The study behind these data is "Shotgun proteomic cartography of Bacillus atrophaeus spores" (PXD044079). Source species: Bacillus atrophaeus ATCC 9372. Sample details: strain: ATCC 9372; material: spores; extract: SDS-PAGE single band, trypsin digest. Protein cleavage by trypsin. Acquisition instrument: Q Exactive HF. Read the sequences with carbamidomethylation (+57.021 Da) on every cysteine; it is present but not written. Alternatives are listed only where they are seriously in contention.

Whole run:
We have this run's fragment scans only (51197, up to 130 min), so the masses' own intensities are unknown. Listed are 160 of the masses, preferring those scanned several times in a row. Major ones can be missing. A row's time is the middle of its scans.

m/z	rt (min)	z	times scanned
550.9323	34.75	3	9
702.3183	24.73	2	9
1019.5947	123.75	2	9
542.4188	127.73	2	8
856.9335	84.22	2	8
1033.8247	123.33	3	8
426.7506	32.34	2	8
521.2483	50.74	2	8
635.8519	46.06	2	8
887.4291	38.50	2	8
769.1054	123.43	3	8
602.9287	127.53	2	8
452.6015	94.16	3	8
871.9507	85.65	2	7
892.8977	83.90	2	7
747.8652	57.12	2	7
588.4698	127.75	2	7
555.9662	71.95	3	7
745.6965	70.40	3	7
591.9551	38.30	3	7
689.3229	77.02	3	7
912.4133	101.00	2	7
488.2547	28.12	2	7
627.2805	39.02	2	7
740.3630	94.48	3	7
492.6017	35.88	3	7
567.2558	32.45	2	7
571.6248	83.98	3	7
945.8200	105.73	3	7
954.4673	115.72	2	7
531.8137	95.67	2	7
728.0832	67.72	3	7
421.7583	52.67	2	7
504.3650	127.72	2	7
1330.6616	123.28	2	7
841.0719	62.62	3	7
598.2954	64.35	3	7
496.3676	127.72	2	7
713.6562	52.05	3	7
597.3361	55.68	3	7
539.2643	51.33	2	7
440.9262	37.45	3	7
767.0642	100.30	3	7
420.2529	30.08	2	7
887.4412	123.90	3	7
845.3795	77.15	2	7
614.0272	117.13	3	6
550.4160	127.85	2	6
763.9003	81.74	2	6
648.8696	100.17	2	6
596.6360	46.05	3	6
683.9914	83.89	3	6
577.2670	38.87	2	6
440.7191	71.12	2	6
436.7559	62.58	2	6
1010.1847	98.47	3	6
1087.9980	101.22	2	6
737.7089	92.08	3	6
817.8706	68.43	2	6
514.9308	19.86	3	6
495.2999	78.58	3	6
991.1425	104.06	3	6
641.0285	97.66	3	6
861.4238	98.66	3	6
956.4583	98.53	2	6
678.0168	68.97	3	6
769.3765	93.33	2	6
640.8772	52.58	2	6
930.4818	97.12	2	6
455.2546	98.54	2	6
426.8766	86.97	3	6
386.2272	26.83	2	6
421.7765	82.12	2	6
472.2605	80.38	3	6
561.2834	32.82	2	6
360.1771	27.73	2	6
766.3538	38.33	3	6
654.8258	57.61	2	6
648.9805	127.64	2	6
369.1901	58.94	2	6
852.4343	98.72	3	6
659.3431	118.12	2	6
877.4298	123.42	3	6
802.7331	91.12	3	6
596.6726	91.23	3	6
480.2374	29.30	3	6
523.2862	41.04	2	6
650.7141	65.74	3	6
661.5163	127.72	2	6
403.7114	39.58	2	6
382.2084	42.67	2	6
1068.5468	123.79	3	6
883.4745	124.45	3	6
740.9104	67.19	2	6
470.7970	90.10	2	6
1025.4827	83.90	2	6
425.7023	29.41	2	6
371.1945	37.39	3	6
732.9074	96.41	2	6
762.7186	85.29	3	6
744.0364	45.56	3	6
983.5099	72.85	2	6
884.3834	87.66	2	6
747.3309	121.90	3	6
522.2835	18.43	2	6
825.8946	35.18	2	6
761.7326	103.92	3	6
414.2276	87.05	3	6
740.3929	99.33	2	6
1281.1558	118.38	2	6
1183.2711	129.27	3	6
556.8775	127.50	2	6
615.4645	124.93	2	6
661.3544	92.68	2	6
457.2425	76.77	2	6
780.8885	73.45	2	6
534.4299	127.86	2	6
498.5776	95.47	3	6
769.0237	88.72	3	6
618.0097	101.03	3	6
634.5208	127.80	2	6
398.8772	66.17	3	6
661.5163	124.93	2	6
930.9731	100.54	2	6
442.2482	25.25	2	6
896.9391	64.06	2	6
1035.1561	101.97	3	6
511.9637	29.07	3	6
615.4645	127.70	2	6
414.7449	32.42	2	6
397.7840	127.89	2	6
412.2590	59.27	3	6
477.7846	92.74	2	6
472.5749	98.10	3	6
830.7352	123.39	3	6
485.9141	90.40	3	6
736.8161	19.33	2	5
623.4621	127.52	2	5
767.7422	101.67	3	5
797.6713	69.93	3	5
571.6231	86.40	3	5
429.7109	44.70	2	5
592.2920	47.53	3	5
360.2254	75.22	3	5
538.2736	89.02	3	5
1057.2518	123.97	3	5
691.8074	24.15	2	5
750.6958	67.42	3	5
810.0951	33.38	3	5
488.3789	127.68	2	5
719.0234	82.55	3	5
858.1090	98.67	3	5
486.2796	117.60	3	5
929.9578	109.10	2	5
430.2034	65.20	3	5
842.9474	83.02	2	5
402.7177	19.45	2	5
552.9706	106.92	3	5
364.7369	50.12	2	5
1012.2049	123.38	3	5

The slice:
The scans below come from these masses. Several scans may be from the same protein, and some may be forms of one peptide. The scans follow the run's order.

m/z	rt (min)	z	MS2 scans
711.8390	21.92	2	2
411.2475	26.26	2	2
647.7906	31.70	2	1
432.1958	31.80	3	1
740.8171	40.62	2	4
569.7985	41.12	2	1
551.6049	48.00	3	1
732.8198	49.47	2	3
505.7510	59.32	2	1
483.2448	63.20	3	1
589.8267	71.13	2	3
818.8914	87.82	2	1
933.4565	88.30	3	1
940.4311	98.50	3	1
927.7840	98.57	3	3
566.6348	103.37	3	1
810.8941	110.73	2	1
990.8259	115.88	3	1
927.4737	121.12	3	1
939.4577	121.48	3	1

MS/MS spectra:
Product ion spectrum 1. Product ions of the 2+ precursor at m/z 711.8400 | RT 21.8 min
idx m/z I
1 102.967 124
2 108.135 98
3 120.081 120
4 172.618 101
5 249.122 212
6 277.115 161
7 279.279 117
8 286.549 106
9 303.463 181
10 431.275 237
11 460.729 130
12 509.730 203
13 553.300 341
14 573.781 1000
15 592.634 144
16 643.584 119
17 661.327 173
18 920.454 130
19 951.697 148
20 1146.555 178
Labelled peaks: 120.08 F immonium, 249.12 a2, 277.12 b2, 431.28 y3, 460.73 y7++, 573.78 y9++, 661.33 y5, 920.45 y7, 1146.56 y9
ID: FEPEMKDDQRK
Estimated confidence: 90%
From: Glycerol kinase (glpK, A0ABM5LU50)

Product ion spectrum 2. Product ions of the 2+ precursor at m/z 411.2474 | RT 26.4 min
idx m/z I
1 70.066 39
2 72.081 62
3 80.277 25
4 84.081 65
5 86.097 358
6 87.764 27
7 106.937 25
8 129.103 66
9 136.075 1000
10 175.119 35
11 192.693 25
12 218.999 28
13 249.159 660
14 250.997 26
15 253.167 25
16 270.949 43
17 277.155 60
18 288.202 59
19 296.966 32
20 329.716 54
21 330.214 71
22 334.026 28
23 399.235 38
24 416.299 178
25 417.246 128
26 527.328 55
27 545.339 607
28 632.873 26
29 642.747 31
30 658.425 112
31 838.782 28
Labelled peaks: 72.08 V immonium, 84.08 K-NH3 immonium, 86.10 L/I immonium, 129.10 y1-H2O, 136.08 Y immonium, 249.16 a2, 277.16 b2, 329.72 y6++, 399.24 y4-H2O, 417.25 y4, 545.34 y5, 658.43 y6
ID: YIKVGNK
Estimated confidence: 90%
From: Type II toxin-antitoxin system HicA family toxin (BATR1942_00130, A0ABN3Z500)

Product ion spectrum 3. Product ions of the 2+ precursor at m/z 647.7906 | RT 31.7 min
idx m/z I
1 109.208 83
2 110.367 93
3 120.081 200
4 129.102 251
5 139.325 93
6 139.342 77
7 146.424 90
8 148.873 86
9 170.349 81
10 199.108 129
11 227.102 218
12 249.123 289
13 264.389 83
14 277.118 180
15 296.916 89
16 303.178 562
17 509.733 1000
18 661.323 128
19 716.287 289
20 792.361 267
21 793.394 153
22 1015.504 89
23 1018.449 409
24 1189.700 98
Against scan 1, the neutral mass is about 128.10 Da lighter. Shared peaks include that scan's b2. Shifted by that mass, divided by the ion's charge: that scan's y3 to 303.18 (y2 here), y7 to 792.36 (y6 here), y9 to 1018.45 (y8 here), y9++ to 509.73 (y8++ here).
Labelled peaks: 120.08 F immonium, 199.11 internal-EP-CO, 227.10 internal-EP, 249.12 a2, 277.12 b2, 303.18 y2, 509.73 y8++, 661.32 y5, 716.29 internal-PEMKDD, 792.36 y6, 1018.45 y8
ID: FEPEMKDDQR
Estimated confidence: 90%
From: Glycerol kinase (glpK, A0ABM5LU50)

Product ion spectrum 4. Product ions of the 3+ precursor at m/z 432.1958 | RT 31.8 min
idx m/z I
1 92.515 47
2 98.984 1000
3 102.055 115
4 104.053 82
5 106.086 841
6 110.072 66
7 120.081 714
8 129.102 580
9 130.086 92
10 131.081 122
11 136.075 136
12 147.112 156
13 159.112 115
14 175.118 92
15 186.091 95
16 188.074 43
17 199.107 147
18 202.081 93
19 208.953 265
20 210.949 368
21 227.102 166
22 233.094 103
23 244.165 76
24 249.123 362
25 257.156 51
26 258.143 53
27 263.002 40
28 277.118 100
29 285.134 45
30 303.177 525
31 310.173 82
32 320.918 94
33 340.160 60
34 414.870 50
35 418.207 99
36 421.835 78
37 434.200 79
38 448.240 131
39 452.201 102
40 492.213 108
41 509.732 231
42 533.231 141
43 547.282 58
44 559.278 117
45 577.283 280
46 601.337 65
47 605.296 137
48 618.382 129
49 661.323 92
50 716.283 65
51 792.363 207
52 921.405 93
The same neutral mass as scan 3, at another charge and at about the same time. Recurring here: scan 3's b2, y2, y5, y6 and y8++.
Labelled peaks: 102.06 E immonium, 104.05 M immonium, 120.08 F immonium, 175.12 y1, 249.12 a2, 277.12 b2, 303.18 y2, 340.16 y8+++, 418.21 y3, 452.20 y7-H2O++, 509.73 y8++, 533.23 y4, 661.32 y5, 792.36 y6, 921.41 y7
ID: FEPEMKDDQR
Estimated confidence: 99%
From: Glycerol kinase (glpK, A0ABM5LU50)

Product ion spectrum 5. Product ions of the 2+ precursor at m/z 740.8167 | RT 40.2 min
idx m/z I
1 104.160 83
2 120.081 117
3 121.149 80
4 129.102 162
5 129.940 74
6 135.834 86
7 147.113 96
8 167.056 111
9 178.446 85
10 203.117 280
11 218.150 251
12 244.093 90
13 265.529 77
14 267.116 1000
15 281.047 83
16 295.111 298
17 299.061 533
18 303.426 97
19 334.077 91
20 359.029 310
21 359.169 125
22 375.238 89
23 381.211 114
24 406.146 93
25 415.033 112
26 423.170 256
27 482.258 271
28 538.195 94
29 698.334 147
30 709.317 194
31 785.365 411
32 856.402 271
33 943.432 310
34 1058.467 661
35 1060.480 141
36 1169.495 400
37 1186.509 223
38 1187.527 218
Labelled peaks: 120.08 F immonium, 129.10 y1-H2O, 147.11 y1, 218.15 y2, 244.09 internal-QD, 267.12 a2, 295.11 b2, 359.17 b3-CH4SO, 381.21 y3, 406.15 b3-NH3, 423.17 b3, 482.26 y4, 538.20 b4, 698.33 y6, 785.37 y7, 856.40 y8, 943.43 y9, 1058.47 y10, 1169.50 y11-NH3, 1186.51 y11
ID: M[Oxidation]FQDSASSETYAK
Estimated confidence: 99%
From: Glycerol kinase (glpK, A0ABM5LU50)

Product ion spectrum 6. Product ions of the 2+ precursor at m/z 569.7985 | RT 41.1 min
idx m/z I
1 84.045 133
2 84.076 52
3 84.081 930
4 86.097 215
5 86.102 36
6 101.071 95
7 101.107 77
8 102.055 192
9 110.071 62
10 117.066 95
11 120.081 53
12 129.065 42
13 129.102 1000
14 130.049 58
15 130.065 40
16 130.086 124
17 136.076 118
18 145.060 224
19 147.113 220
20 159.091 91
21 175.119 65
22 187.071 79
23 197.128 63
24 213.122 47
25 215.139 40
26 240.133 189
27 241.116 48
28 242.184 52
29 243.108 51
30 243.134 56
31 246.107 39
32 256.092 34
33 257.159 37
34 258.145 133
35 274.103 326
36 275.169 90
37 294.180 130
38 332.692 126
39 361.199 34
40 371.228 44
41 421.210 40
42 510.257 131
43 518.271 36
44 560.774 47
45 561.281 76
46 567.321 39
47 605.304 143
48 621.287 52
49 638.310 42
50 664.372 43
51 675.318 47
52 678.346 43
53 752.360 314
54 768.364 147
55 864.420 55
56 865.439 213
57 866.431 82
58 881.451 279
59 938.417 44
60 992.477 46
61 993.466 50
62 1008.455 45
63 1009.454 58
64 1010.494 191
Labelled peaks: 84.05 E-H2O immonium, 84.08 K-NH3 immonium, 86.10 L/I immonium, 101.07 Q immonium, 101.11 a1, 102.06 E immonium, 129.10 y1-H2O, 130.09 y1-NH3, 136.08 Y immonium, 147.11 y1, 159.09 W immonium, 240.13 b2-H2O, 241.12 b2-NH3, 257.16 y2-H2O, 258.15 b2, 275.17 y2, 371.23 b3, 421.21 internal-LYSG, 518.27 y4, 561.28 p-NH3++, 605.30 y5, 678.35 b6, 768.36 y6, 864.42 b7, 881.45 y7, 992.48 b8, 993.47 y8-NH3, 1010.49 y8
ID: KELYSGWQK
Estimated confidence: 99%
From: Glycerol kinase (glpK, A0ABM5LU50)

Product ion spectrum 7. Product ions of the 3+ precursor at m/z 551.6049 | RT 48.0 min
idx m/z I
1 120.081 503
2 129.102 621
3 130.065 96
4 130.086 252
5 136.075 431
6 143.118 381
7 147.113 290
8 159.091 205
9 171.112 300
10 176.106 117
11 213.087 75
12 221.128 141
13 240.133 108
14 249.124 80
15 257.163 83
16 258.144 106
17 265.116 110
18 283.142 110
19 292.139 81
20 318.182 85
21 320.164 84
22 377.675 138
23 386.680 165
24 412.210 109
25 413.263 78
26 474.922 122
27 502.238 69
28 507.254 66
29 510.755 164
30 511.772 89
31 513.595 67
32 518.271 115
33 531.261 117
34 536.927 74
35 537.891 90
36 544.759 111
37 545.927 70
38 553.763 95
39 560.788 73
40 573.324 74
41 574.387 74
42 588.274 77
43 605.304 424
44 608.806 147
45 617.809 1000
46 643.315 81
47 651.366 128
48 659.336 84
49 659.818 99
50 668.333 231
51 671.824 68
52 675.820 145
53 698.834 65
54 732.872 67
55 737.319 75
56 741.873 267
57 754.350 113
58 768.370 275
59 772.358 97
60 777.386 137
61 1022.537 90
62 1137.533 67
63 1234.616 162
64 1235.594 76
Compared with scan 6, this peptide measures about 514.21 Da heavier. Shared peaks include that scan's y1, y4, y5 and y6. Shifted by that mass: scan 6's b2 to 772.36 (b6 here).
Labelled peaks: 129.10 y1-H2O, 130.09 y1-NH3, 136.08 Y immonium, 147.11 y1, 159.09 W immonium, 257.16 y2-H2O, 258.14 y2-NH3, 377.68 b6-H2O++, 386.68 b6++, 413.26 internal-QRK, 474.92 y11+++, 518.27 y4, 545.93 p-NH3+++, 560.79 y9-H2O++, 588.27 y5-NH3, 605.30 y5, 643.32 b5, 754.35 b6-H2O, 768.37 y6, 772.36 b6
ID: DDQRKELYSGWQK
Estimated confidence: 99%
From: Glycerol kinase (glpK, A0ABM5LU50)
Likely also present: VAFTPDEEIGRGPHK [z=3] - 171.11 b2, 318.18 b3, 651.37 y6, 1022.54 y9, 1234.62 y11

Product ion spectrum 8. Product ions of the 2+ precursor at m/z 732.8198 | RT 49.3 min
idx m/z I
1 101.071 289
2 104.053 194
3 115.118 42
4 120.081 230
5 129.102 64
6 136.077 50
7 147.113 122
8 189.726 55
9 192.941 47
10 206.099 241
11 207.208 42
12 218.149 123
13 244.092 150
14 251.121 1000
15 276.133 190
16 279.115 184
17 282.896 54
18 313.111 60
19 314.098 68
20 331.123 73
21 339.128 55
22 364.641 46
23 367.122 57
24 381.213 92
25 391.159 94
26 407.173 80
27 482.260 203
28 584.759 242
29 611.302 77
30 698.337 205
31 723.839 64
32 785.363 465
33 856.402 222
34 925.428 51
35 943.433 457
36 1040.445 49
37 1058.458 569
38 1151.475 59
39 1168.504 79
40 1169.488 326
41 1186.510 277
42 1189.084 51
Against scan 5, this peptide measures about 15.99 Da lighter. Shared peaks include that scan's y3, y4, y6, y7, y8, y9, y10 and y11. Moved by the same mass: that scan's b2 to 279.12, b3 to 407.17.
Labelled peaks: 101.07 Q immonium, 104.05 M immonium, 120.08 F immonium, 129.10 y1-H2O, 136.08 Y immonium, 147.11 y1, 218.15 y2, 244.09 internal-QD, 251.12 a2, 276.13 internal-FQ, 279.12 b2, 313.11 internal-QDS-H2O, 331.12 internal-QDS, 381.21 y3, 391.16 internal-FQD, 407.17 b3, 482.26 y4, 584.76 y11-H2O++, 611.30 y5, 698.34 y6, 785.36 y7, 856.40 y8, 925.43 y9-H2O, 943.43 y9, 1040.45 y10-H2O, 1058.46 y10, 1168.50 y11-H2O, 1169.49 y11-NH3, 1186.51 y11
ID: MFQDSASSETYAK
Estimated confidence: 99%
From: Glycerol kinase (glpK, A0ABM5LU50)

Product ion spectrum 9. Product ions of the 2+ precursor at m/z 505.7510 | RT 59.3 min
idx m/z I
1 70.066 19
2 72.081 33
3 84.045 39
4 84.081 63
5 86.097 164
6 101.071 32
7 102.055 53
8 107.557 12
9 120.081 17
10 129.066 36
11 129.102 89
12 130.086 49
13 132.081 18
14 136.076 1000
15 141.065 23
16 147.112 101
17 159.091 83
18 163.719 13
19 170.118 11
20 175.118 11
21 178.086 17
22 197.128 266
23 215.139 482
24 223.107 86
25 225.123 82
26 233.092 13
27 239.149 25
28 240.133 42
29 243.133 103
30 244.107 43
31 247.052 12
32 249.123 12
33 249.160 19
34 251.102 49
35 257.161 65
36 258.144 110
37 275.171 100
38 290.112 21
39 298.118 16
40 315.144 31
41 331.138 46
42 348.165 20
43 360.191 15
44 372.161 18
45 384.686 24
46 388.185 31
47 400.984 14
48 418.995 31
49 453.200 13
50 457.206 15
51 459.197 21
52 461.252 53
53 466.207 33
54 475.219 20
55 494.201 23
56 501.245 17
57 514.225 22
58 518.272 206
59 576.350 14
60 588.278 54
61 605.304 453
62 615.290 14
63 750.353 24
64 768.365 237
Against scan 6, the neutral mass is about 128.10 Da lighter. Recurring here: that scan's y1, y2, y4, y5 and y6. Shifted by that mass: that scan's b3 to 243.13 (b2 here).
Labelled peaks: 84.05 E-H2O immonium, 84.08 K-NH3 immonium, 86.10 L/I immonium, 101.07 Q immonium, 102.06 a1, 129.10 y1-H2O, 130.09 y1-NH3, 136.08 Y immonium, 147.11 y1, 159.09 W immonium, 215.14 a2, 223.11 internal-YS-CO, 225.12 b2-H2O, 233.09 internal-YS-H2O, 243.13 b2, 244.11 internal-GW, 251.10 internal-YS, 257.16 y2-H2O, 258.14 y2-NH3, 275.17 y2, 315.14 internal-WQ, 331.14 internal-SGW, 384.69 y6++, 388.19 b3-H2O, 459.20 internal-SGWQ, 461.25 y3, 475.22 b4-H2O, 494.20 internal-YSGW, 501.25 y4-NH3, 518.27 y4, 588.28 y5-NH3, 605.30 y5, 750.35 y6-H2O, 768.37 y6
ID: ELYSGWQK
Estimated confidence: 99%
From: Glycerol kinase (glpK, A0ABM5LU50)

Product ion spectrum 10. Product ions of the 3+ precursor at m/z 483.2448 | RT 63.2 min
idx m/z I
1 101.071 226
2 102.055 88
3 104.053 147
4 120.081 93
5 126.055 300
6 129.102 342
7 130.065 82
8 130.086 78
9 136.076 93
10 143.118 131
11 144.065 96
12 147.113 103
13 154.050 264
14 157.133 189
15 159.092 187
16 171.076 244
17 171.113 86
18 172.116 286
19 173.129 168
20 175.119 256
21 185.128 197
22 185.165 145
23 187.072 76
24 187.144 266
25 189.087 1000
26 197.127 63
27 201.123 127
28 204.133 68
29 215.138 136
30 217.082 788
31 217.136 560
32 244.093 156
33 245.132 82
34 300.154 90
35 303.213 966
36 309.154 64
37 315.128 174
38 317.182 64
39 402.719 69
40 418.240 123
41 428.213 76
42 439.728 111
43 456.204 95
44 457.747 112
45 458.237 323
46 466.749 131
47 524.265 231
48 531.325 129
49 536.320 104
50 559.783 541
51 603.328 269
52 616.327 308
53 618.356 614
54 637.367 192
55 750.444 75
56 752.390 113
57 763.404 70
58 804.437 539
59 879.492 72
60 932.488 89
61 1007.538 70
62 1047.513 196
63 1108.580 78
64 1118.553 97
Labelled peaks: 101.07 Q immonium, 102.06 E immonium, 157.13 internal-IA-CO, 159.09 W immonium, 173.13 internal-SL-CO, 175.12 y1, 185.13 internal-IA, 187.07 internal-AD, 189.09 a2, 201.12 internal-SL, 217.08 b2, 244.09 internal-DQ, 300.15 internal-IAD, 303.21 y2, 315.13 internal-ADQ, 402.72 y6++, 418.24 y3, 428.21 internal-IADQ, 457.75 y7-H2O++, 458.24 y7-NH3++, 466.75 y7++, 524.27 y8++, 531.33 y4, 559.78 y9++, 616.33 y10++, 618.36 y5, 804.44 y6, 932.49 y7, 1047.51 y8, 1118.55 y9
ID: SEIADQWSLDKR
Estimated confidence: 99%
From: Glycerol kinase (glpK, A0ABM5LU50)
Likely also present: MLPTQEITFNKK [z=3] - 147.11 y1, 245.13 b2, 536.32 y4, 637.37 y5, 750.44 y6, 879.49 y7

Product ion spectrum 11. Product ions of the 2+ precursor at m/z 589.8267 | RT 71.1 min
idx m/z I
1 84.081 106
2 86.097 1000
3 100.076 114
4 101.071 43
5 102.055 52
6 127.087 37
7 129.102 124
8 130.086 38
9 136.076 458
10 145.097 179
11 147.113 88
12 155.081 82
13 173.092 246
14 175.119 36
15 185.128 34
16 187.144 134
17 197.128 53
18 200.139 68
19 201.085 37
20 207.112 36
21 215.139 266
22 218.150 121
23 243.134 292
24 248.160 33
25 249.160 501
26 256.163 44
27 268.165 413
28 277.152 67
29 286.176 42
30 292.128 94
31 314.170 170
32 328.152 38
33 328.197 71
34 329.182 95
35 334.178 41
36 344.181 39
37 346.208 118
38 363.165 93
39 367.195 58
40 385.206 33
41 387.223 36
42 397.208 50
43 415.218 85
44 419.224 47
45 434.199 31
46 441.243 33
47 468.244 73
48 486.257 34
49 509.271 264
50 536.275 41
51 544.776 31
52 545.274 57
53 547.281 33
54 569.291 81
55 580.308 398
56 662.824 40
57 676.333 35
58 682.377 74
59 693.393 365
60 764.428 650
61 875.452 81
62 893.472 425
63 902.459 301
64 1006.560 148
Labelled peaks: 84.08 K-NH3 immonium, 86.10 L/I immonium, 101.07 Q immonium, 102.06 E immonium, 129.10 y1-H2O, 130.09 y1-NH3, 136.08 Y immonium, 145.10 a2, 147.11 y1, 155.08 b2-H2O, 173.09 b2, 185.13 internal-AL, 187.14 internal-TL-CO, 197.13 internal-TL-H2O, 200.14 y2-H2O, 201.09 internal-EA, 215.14 internal-TL, 218.15 y2, 243.13 internal-LE, 256.16 internal-ALA, 268.17 b3-H2O, 286.18 b3, 292.13 internal-YQ, 314.17 internal-LEA, 328.20 y3-H2O, 329.18 y3-NH3, 344.18 internal-TLE, 346.21 y3, 363.17 internal-AYQ, 385.21 internal-EALA, 387.22 a4, 397.21 b4-H2O, 415.22 b4, 468.24 b5-H2O, 486.26 b5, 509.27 y4, 580.31 y5, 693.39 y6, 764.43 y7, 893.47 y8, 1006.56 y9
ID: ATLEALAYQAK
Estimated confidence: 99%
From: Glycerol kinase (glpK, A0ABM5LU50)
Likely also present: YIGYIGTYTK [z=2] - 248.16 y2, 277.15 b2, 334.18 b3, 569.29 y5, 682.38 y6, 902.46 y8

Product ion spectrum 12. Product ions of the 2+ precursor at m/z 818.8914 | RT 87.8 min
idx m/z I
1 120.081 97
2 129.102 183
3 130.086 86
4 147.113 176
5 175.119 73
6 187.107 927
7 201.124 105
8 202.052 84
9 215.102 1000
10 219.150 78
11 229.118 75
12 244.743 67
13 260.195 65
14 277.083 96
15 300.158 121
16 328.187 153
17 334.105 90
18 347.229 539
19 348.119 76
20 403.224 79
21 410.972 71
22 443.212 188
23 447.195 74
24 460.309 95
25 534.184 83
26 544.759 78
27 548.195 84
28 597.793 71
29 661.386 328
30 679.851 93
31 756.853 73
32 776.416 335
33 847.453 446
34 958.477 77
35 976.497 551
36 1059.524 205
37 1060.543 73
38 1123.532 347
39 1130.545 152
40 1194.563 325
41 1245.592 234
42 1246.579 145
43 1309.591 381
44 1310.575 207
Labelled peaks: 129.10 y1-H2O, 130.09 y1-NH3, 147.11 y1, 187.11 a2, 201.12 internal-IS, 215.10 b2, 229.12 internal-LD, 260.20 y2, 277.08 internal-M[Oxidation]E, 328.19 b3, 334.11 internal-DAM[Oxidation], 347.23 y3, 348.12 internal-AM[Oxidation]E, 443.21 b4, 460.31 y4, 597.79 y11++, 661.39 y6, 776.42 y7, 847.45 y8, 958.48 y9-H2O, 976.50 y9, 1059.52 y10-CH4SO, 1123.53 y10, 1194.56 y11, 1245.59 y12-CH4SO, 1309.59 y12
ID: DVLDAM[Oxidation]EADSNISLK
Estimated confidence: 99%
From: Glycerol kinase (glpK, A0ABM5LU50)

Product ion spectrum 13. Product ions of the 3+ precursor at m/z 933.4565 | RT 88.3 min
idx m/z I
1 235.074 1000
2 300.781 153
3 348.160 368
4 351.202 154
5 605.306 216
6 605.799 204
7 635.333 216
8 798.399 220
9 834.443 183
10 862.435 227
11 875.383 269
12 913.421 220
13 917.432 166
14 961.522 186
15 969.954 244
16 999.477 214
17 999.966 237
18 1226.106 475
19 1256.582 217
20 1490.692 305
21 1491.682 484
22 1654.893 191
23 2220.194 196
Labelled peaks: 235.07 b2, 348.16 b3, 351.20 y3, 605.31 b11++, 635.33 y5, 798.40 y6, 913.42 y7, 999.48 y17++, 1226.11 y21++, 1256.58 y10, 1490.69 y12, 1491.68 y12 13C
ID: SM[Oxidation]LPEVKPSSHVYAETIDYHFFGK
Estimated confidence: 90%
From: Glycerol kinase (glpK, A0ABM5LU50)

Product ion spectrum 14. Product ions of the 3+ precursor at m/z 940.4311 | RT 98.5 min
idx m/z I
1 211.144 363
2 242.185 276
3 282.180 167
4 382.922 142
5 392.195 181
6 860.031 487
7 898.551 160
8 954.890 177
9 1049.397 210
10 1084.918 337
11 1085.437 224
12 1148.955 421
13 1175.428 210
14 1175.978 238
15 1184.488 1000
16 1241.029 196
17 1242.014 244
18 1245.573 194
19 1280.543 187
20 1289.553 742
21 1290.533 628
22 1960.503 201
Labelled peaks: 211.14 internal-IP, 242.19 b2, 282.18 b6-NH3++, 392.20 y4, 860.03 y25+++, 1084.92 y20++, 1148.96 y22++, 1175.98 y23-NH3++, 1184.49 y23++, 1241.03 y24++, 1280.54 y25-H2O++, 1289.55 y25++
ID: KIPIAGAAGDQQSALFGQACFEEGMGK + a calcium ion in place of two protons (+37.947 Da) (site open)
Estimated confidence: 35%
From: Glycerol kinase (glpK, A0ABM5LU50), if the peptide is right

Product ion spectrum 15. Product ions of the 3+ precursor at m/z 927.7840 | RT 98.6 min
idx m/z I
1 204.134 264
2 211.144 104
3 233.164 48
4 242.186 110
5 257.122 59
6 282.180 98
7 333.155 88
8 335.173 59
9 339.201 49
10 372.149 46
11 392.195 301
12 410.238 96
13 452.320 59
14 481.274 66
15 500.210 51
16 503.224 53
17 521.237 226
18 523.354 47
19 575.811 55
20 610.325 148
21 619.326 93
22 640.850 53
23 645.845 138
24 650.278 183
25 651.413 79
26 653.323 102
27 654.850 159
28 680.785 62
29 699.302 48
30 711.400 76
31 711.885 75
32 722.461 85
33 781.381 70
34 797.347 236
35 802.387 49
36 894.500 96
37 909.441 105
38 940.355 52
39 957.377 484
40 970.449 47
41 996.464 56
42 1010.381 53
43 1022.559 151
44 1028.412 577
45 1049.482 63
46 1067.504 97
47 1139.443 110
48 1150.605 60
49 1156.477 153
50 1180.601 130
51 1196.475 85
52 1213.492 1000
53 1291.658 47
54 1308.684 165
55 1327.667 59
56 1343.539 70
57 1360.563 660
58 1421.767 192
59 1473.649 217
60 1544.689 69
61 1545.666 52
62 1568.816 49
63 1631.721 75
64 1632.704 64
Labelled peaks: 204.13 y2, 211.14 internal-IP, 242.19 b2, 257.12 internal-QQ, 282.18 b6-NH3++, 333.16 internal-FGQ, 335.17 y3, 339.20 internal-PIAG, 372.15 internal-DQQ, 392.20 y4, 410.24 internal-PIAGA, 452.32 b4, 481.27 internal-PIAGAA, 503.22 y5-H2O, 521.24 y5, 523.35 b5, 575.81 b12++, 610.33 b13-H2O++, 619.33 b13++, 645.85 b14-H2O++, 650.28 y6, 651.41 b7, 654.85 b14++, 680.79 y12++, 722.46 b8, 797.35 y7, 894.50 b10, 940.36 y8-NH3, 957.38 y8, 1022.56 b11, 1028.41 y9, 1139.44 y10-NH3, 1150.61 b12, 1156.48 y10, 1196.48 y11-NH3, 1213.49 y11, 1291.66 b14-NH3, 1308.68 b14, 1343.54 y12-NH3, 1360.56 y12, 1421.77 b15, 1473.65 y13, 1544.69 y14, 1631.72 y15
ID: KIPIAGAAGDQQSALFGQACFEEGMGK
Estimated confidence: 99%
From: Glycerol kinase (glpK, A0ABM5LU50)

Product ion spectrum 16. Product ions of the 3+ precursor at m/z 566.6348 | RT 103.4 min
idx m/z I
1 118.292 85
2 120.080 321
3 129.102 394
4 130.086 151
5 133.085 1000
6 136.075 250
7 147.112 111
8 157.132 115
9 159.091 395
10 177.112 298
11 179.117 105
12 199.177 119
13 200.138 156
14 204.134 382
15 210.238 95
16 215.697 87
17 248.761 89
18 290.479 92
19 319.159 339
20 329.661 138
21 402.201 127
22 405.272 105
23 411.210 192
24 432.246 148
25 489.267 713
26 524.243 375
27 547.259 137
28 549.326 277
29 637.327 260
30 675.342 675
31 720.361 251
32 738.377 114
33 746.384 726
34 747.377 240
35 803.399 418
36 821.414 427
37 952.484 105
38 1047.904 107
Labelled peaks: 129.10 y1-H2O, 130.09 y1-NH3, 147.11 y1, 159.09 W immonium, 204.13 y2, 319.16 y3, 329.66 y6-NH3++, 411.21 b8-H2O++, 432.25 y4, 489.27 y5, 524.24 b5, 637.33 b6, 675.34 y6, 720.36 b7-H2O, 738.38 b7, 746.38 y7, 821.41 b8-H2O
ID: SEHGLLTTIAWGIDGK
Estimated confidence: 99%
From: Glycerol kinase (glpK, A0ABM5LU50)

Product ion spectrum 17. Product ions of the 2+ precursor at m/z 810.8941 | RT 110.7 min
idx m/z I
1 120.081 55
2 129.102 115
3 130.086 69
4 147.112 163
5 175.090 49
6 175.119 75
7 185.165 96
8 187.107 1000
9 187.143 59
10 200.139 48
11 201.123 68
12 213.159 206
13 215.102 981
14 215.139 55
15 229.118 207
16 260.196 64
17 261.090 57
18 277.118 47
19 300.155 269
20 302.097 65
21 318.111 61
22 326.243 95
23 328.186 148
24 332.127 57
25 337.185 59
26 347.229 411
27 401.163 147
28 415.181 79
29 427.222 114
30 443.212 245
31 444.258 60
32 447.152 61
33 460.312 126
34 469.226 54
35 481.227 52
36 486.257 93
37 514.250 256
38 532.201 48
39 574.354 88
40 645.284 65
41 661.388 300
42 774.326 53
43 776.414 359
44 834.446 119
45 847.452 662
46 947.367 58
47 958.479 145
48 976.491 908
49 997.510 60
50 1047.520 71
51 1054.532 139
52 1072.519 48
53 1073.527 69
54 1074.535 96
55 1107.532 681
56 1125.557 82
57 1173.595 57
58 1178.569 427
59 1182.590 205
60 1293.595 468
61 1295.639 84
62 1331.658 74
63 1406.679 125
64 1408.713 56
Relative to scan 12, the neutral mass is about 15.99 Da lighter. Recurring here: scan 12's y1, y2, y3, y4, y6, y7, y8 and y9. Shifted by that mass: scan 12's y10 to 1107.53, y11 to 1178.57, y12 to 1293.60.
Labelled peaks: 129.10 y1-H2O, 130.09 y1-NH3, 147.11 y1, 187.11 a2, 201.12 internal-IS, 215.10 b2, 229.12 internal-LD, 260.20 y2, 261.09 internal-ME, 300.16 internal-LDA, 318.11 internal-DAM, 328.19 b3, 332.13 internal-AME, 347.23 y3, 443.21 b4, 447.15 internal-DAME, 460.31 y4, 486.26 a5, 514.25 b5, 574.35 y5, 645.28 b6, 661.39 y6, 774.33 b7, 776.41 y7, 847.45 y8, 958.48 y9-H2O, 976.49 y9, 1107.53 y10, 1178.57 y11, 1293.60 y12, 1406.68 y13
ID: DVLDAMEADSNISLK
Estimated confidence: 99%
From: Glycerol kinase (glpK, A0ABM5LU50)
Likely also present: IVILGAGYGGLMTVTR [z=2] - 175.12 y1, 213.16 b2, 326.24 b3, 834.45 y8, 997.51 y9, 1054.53 y10, 1182.59 y12

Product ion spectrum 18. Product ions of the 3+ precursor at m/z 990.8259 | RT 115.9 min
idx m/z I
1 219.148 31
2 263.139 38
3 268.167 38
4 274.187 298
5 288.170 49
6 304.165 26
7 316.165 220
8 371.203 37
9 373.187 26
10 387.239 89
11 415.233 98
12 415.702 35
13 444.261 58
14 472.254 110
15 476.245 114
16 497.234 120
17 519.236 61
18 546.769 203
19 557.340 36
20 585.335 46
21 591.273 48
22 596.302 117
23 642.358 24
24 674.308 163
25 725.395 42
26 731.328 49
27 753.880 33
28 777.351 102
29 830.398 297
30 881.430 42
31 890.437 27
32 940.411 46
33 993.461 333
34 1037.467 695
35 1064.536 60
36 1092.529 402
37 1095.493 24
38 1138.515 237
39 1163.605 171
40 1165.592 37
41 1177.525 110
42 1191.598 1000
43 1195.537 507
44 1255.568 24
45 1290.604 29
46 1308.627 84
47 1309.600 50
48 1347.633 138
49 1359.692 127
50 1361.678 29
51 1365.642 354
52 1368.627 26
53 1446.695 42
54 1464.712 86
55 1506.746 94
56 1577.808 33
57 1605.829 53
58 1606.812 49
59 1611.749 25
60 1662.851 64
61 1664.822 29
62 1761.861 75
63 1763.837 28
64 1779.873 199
Labelled peaks: 263.14 internal-VY, 268.17 internal-VPA, 274.19 y2, 304.17 internal-FVG, 316.17 internal-PAF, 371.20 b3, 415.23 internal-VPAF, 415.70 b8++, 472.25 internal-PAFVG, 476.25 y4, 497.23 b9++, 519.24 y8++, 546.77 b10++, 585.34 internal-PAFVGL, 591.27 y5, 596.30 b11++, 674.31 b6, 731.33 b7, 753.88 b14++, 777.35 y6, 830.40 b8, 881.43 y16-H2O++, 890.44 y16++, 940.41 y7, 993.46 b9, 1037.47 y8, 1064.54 a10, 1092.53 b10, 1138.52 y9, 1163.61 a11, 1177.53 y10-H2O, 1191.60 b11, 1195.54 y10, 1290.60 y11-H2O, 1308.63 y11, 1347.63 y12-H2O, 1359.69 b13, 1365.64 y12, 1446.70 y13-H2O, 1464.71 y13, 1506.75 b14, 1605.83 b15, 1662.85 b16, 1761.86 y16-H2O, 1779.87 y16
ID: RVDSTDGVYVVPAFVGLGTPYWDSDVR
Estimated confidence: 99%
From: Glycerol kinase (glpK, A0ABM5LU50)

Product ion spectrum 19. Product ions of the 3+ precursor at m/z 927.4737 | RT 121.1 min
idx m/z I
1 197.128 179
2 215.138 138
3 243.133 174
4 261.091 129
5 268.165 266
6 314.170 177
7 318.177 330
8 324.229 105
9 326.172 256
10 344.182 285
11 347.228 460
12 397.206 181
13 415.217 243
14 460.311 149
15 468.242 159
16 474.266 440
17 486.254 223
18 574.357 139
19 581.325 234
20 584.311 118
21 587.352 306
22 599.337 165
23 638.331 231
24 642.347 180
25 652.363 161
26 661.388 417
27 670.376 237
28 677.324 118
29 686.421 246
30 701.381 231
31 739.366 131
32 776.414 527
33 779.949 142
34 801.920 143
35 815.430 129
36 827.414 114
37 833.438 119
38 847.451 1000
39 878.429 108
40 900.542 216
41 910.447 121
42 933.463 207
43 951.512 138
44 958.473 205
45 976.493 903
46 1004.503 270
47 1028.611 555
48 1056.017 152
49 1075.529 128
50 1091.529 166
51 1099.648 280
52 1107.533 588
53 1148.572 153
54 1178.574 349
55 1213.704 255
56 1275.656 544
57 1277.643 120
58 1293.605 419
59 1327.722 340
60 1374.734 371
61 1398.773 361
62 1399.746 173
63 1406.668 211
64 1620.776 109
Relative to scan 17, the neutral mass is about 1159.63 Da heavier. Recurring here: that scan's y6, y7, y8, y9, y10, y11, y12 and y13. Shifted by that mass: scan 17's b2 to 1374.73 (b13 here).
Labelled peaks: 243.13 internal-LE, 261.09 internal-ME, 268.17 b3-H2O, 314.17 internal-LEA, 347.23 y3, 397.21 b4-H2O, 415.22 b4, 460.31 y4, 468.24 b5-H2O, 486.25 b5, 574.36 y5, 581.33 b6-H2O, 599.34 b6, 638.33 b12++, 652.36 b7-H2O, 661.39 y6, 670.38 b7, 776.41 y7, 801.92 b15++, 815.43 b8-H2O, 833.44 b8, 847.45 y8, 910.45 y17++, 958.47 y9-H2O, 976.49 y9, 1056.02 y19++, 1091.53 y20++, 1107.53 y10, 1178.57 y11, 1275.66 b12, 1293.61 y12, 1374.73 b13, 1406.67 y13, 1620.78 y15
ID: ATLEALAYQAKDVLDAMEADSNISLK
Estimated confidence: 99%
From: Glycerol kinase (glpK, A0ABM5LU50)
Likely also present: ITEIANNAGATIVIGVGGGK [z=2] - 215.14 b2, 318.18 y4, 344.18 b3, 474.27 y6, 587.35 y7, 642.35 b6, 686.42 y8, 1028.61 y12, 1099.65 y13, 1327.72 y15, 1398.77 y16

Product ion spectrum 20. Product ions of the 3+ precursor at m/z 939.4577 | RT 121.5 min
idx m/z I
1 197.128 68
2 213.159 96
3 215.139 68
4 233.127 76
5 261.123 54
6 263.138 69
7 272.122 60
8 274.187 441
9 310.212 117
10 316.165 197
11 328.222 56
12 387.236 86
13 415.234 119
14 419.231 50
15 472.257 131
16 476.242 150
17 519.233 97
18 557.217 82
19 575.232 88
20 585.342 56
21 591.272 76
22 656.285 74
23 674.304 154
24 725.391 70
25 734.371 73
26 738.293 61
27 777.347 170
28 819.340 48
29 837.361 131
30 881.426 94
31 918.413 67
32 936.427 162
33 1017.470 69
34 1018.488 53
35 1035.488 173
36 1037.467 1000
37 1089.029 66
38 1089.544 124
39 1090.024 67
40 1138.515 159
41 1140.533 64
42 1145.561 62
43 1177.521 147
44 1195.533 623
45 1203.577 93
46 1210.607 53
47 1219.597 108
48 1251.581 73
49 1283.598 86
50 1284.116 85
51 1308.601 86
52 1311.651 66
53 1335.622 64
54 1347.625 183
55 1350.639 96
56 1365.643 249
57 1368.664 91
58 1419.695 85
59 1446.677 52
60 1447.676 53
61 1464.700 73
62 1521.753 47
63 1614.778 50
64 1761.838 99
Labelled peaks: 197.13 internal-VP, 233.13 internal-PY-CO, 261.12 internal-PY, 263.14 internal-VY, 272.12 internal-DGV, 274.19 y2, 316.17 internal-PAF, 415.23 internal-VPAF, 419.23 internal-GVYV, 472.26 internal-PAFVG, 476.24 y4, 519.23 y8++, 557.22 b6-H2O, 575.23 b6, 591.27 y5, 656.29 b7-H2O, 674.30 b7, 777.35 y6, 819.34 b8-H2O, 837.36 b8, 881.43 y16-H2O++, 918.41 b9-H2O, 936.43 b9, 1017.47 b10-H2O, 1035.49 b10, 1037.47 y8, 1138.52 y9, 1177.52 y10-H2O, 1195.53 y10, 1203.58 b12, 1308.60 y11, 1347.63 y12-H2O, 1350.64 b13, 1365.64 y12, 1446.68 y13-H2O, 1447.68 y13-NH3, 1464.70 y13, 1761.84 y16-H2O
ID: VDSTDGVYVVPAFVGLGTPYWDSDVR isolated at M+2
Estimated confidence: 99%
From: Glycerol kinase (glpK, A0ABM5LU50)

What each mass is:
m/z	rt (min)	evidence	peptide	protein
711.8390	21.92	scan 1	FEPEMKDDQRK	glpK
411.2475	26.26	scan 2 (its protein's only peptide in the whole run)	YIKVGNK	Type II toxin-antitoxin system HicA family toxin (A0ABN3Z500) (rests on one peptide)
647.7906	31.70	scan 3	FEPEMKDDQR	glpK
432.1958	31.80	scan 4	FEPEMKDDQR	glpK
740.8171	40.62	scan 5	M[Oxidation]FQDSASSETYAK	glpK
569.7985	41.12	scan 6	KELYSGWQK	glpK
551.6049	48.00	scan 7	DDQRKELYSGWQK	glpK
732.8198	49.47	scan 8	MFQDSASSETYAK	glpK
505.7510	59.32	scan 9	ELYSGWQK	glpK
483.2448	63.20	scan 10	SEIADQWSLDKR	glpK
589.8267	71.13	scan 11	ATLEALAYQAK	glpK
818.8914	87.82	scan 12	DVLDAM[Oxidation]EADSNISLK	glpK
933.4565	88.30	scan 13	SM[Oxidation]LPEVKPSSHVYAETIDYHFFGK	glpK
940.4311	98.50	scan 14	KIPIAGAAGDQQSALFGQACFEEGMGK + a calcium ion in place of two protons (+37.947 Da) (site open) (only a guess)	glpK, if the peptide is right
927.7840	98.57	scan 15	KIPIAGAAGDQQSALFGQACFEEGMGK	glpK
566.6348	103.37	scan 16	SEHGLLTTIAWGIDGK	glpK
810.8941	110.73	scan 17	DVLDAMEADSNISLK	glpK
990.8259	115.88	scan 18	RVDSTDGVYVVPAFVGLGTPYWDSDVR	glpK
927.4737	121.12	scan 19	ATLEALAYQAKDVLDAMEADSNISLK	glpK
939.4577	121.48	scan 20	VDSTDGVYVVPAFVGLGTPYWDSDVR isolated at M+2	glpK

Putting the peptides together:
- Scans 1, 3, 4, 5, 6, 7, 8, 9, 10, 11, 12, 13, 15, 16, 17, 18, 19 and 20: 15 peptides of Glycerol kinase (glpK, A0ABM5LU50). These scans cover residues 211-261, 281-296, 321-360, 378-403 and 457-487 of its 496 residues. Scan 14 may belong here too.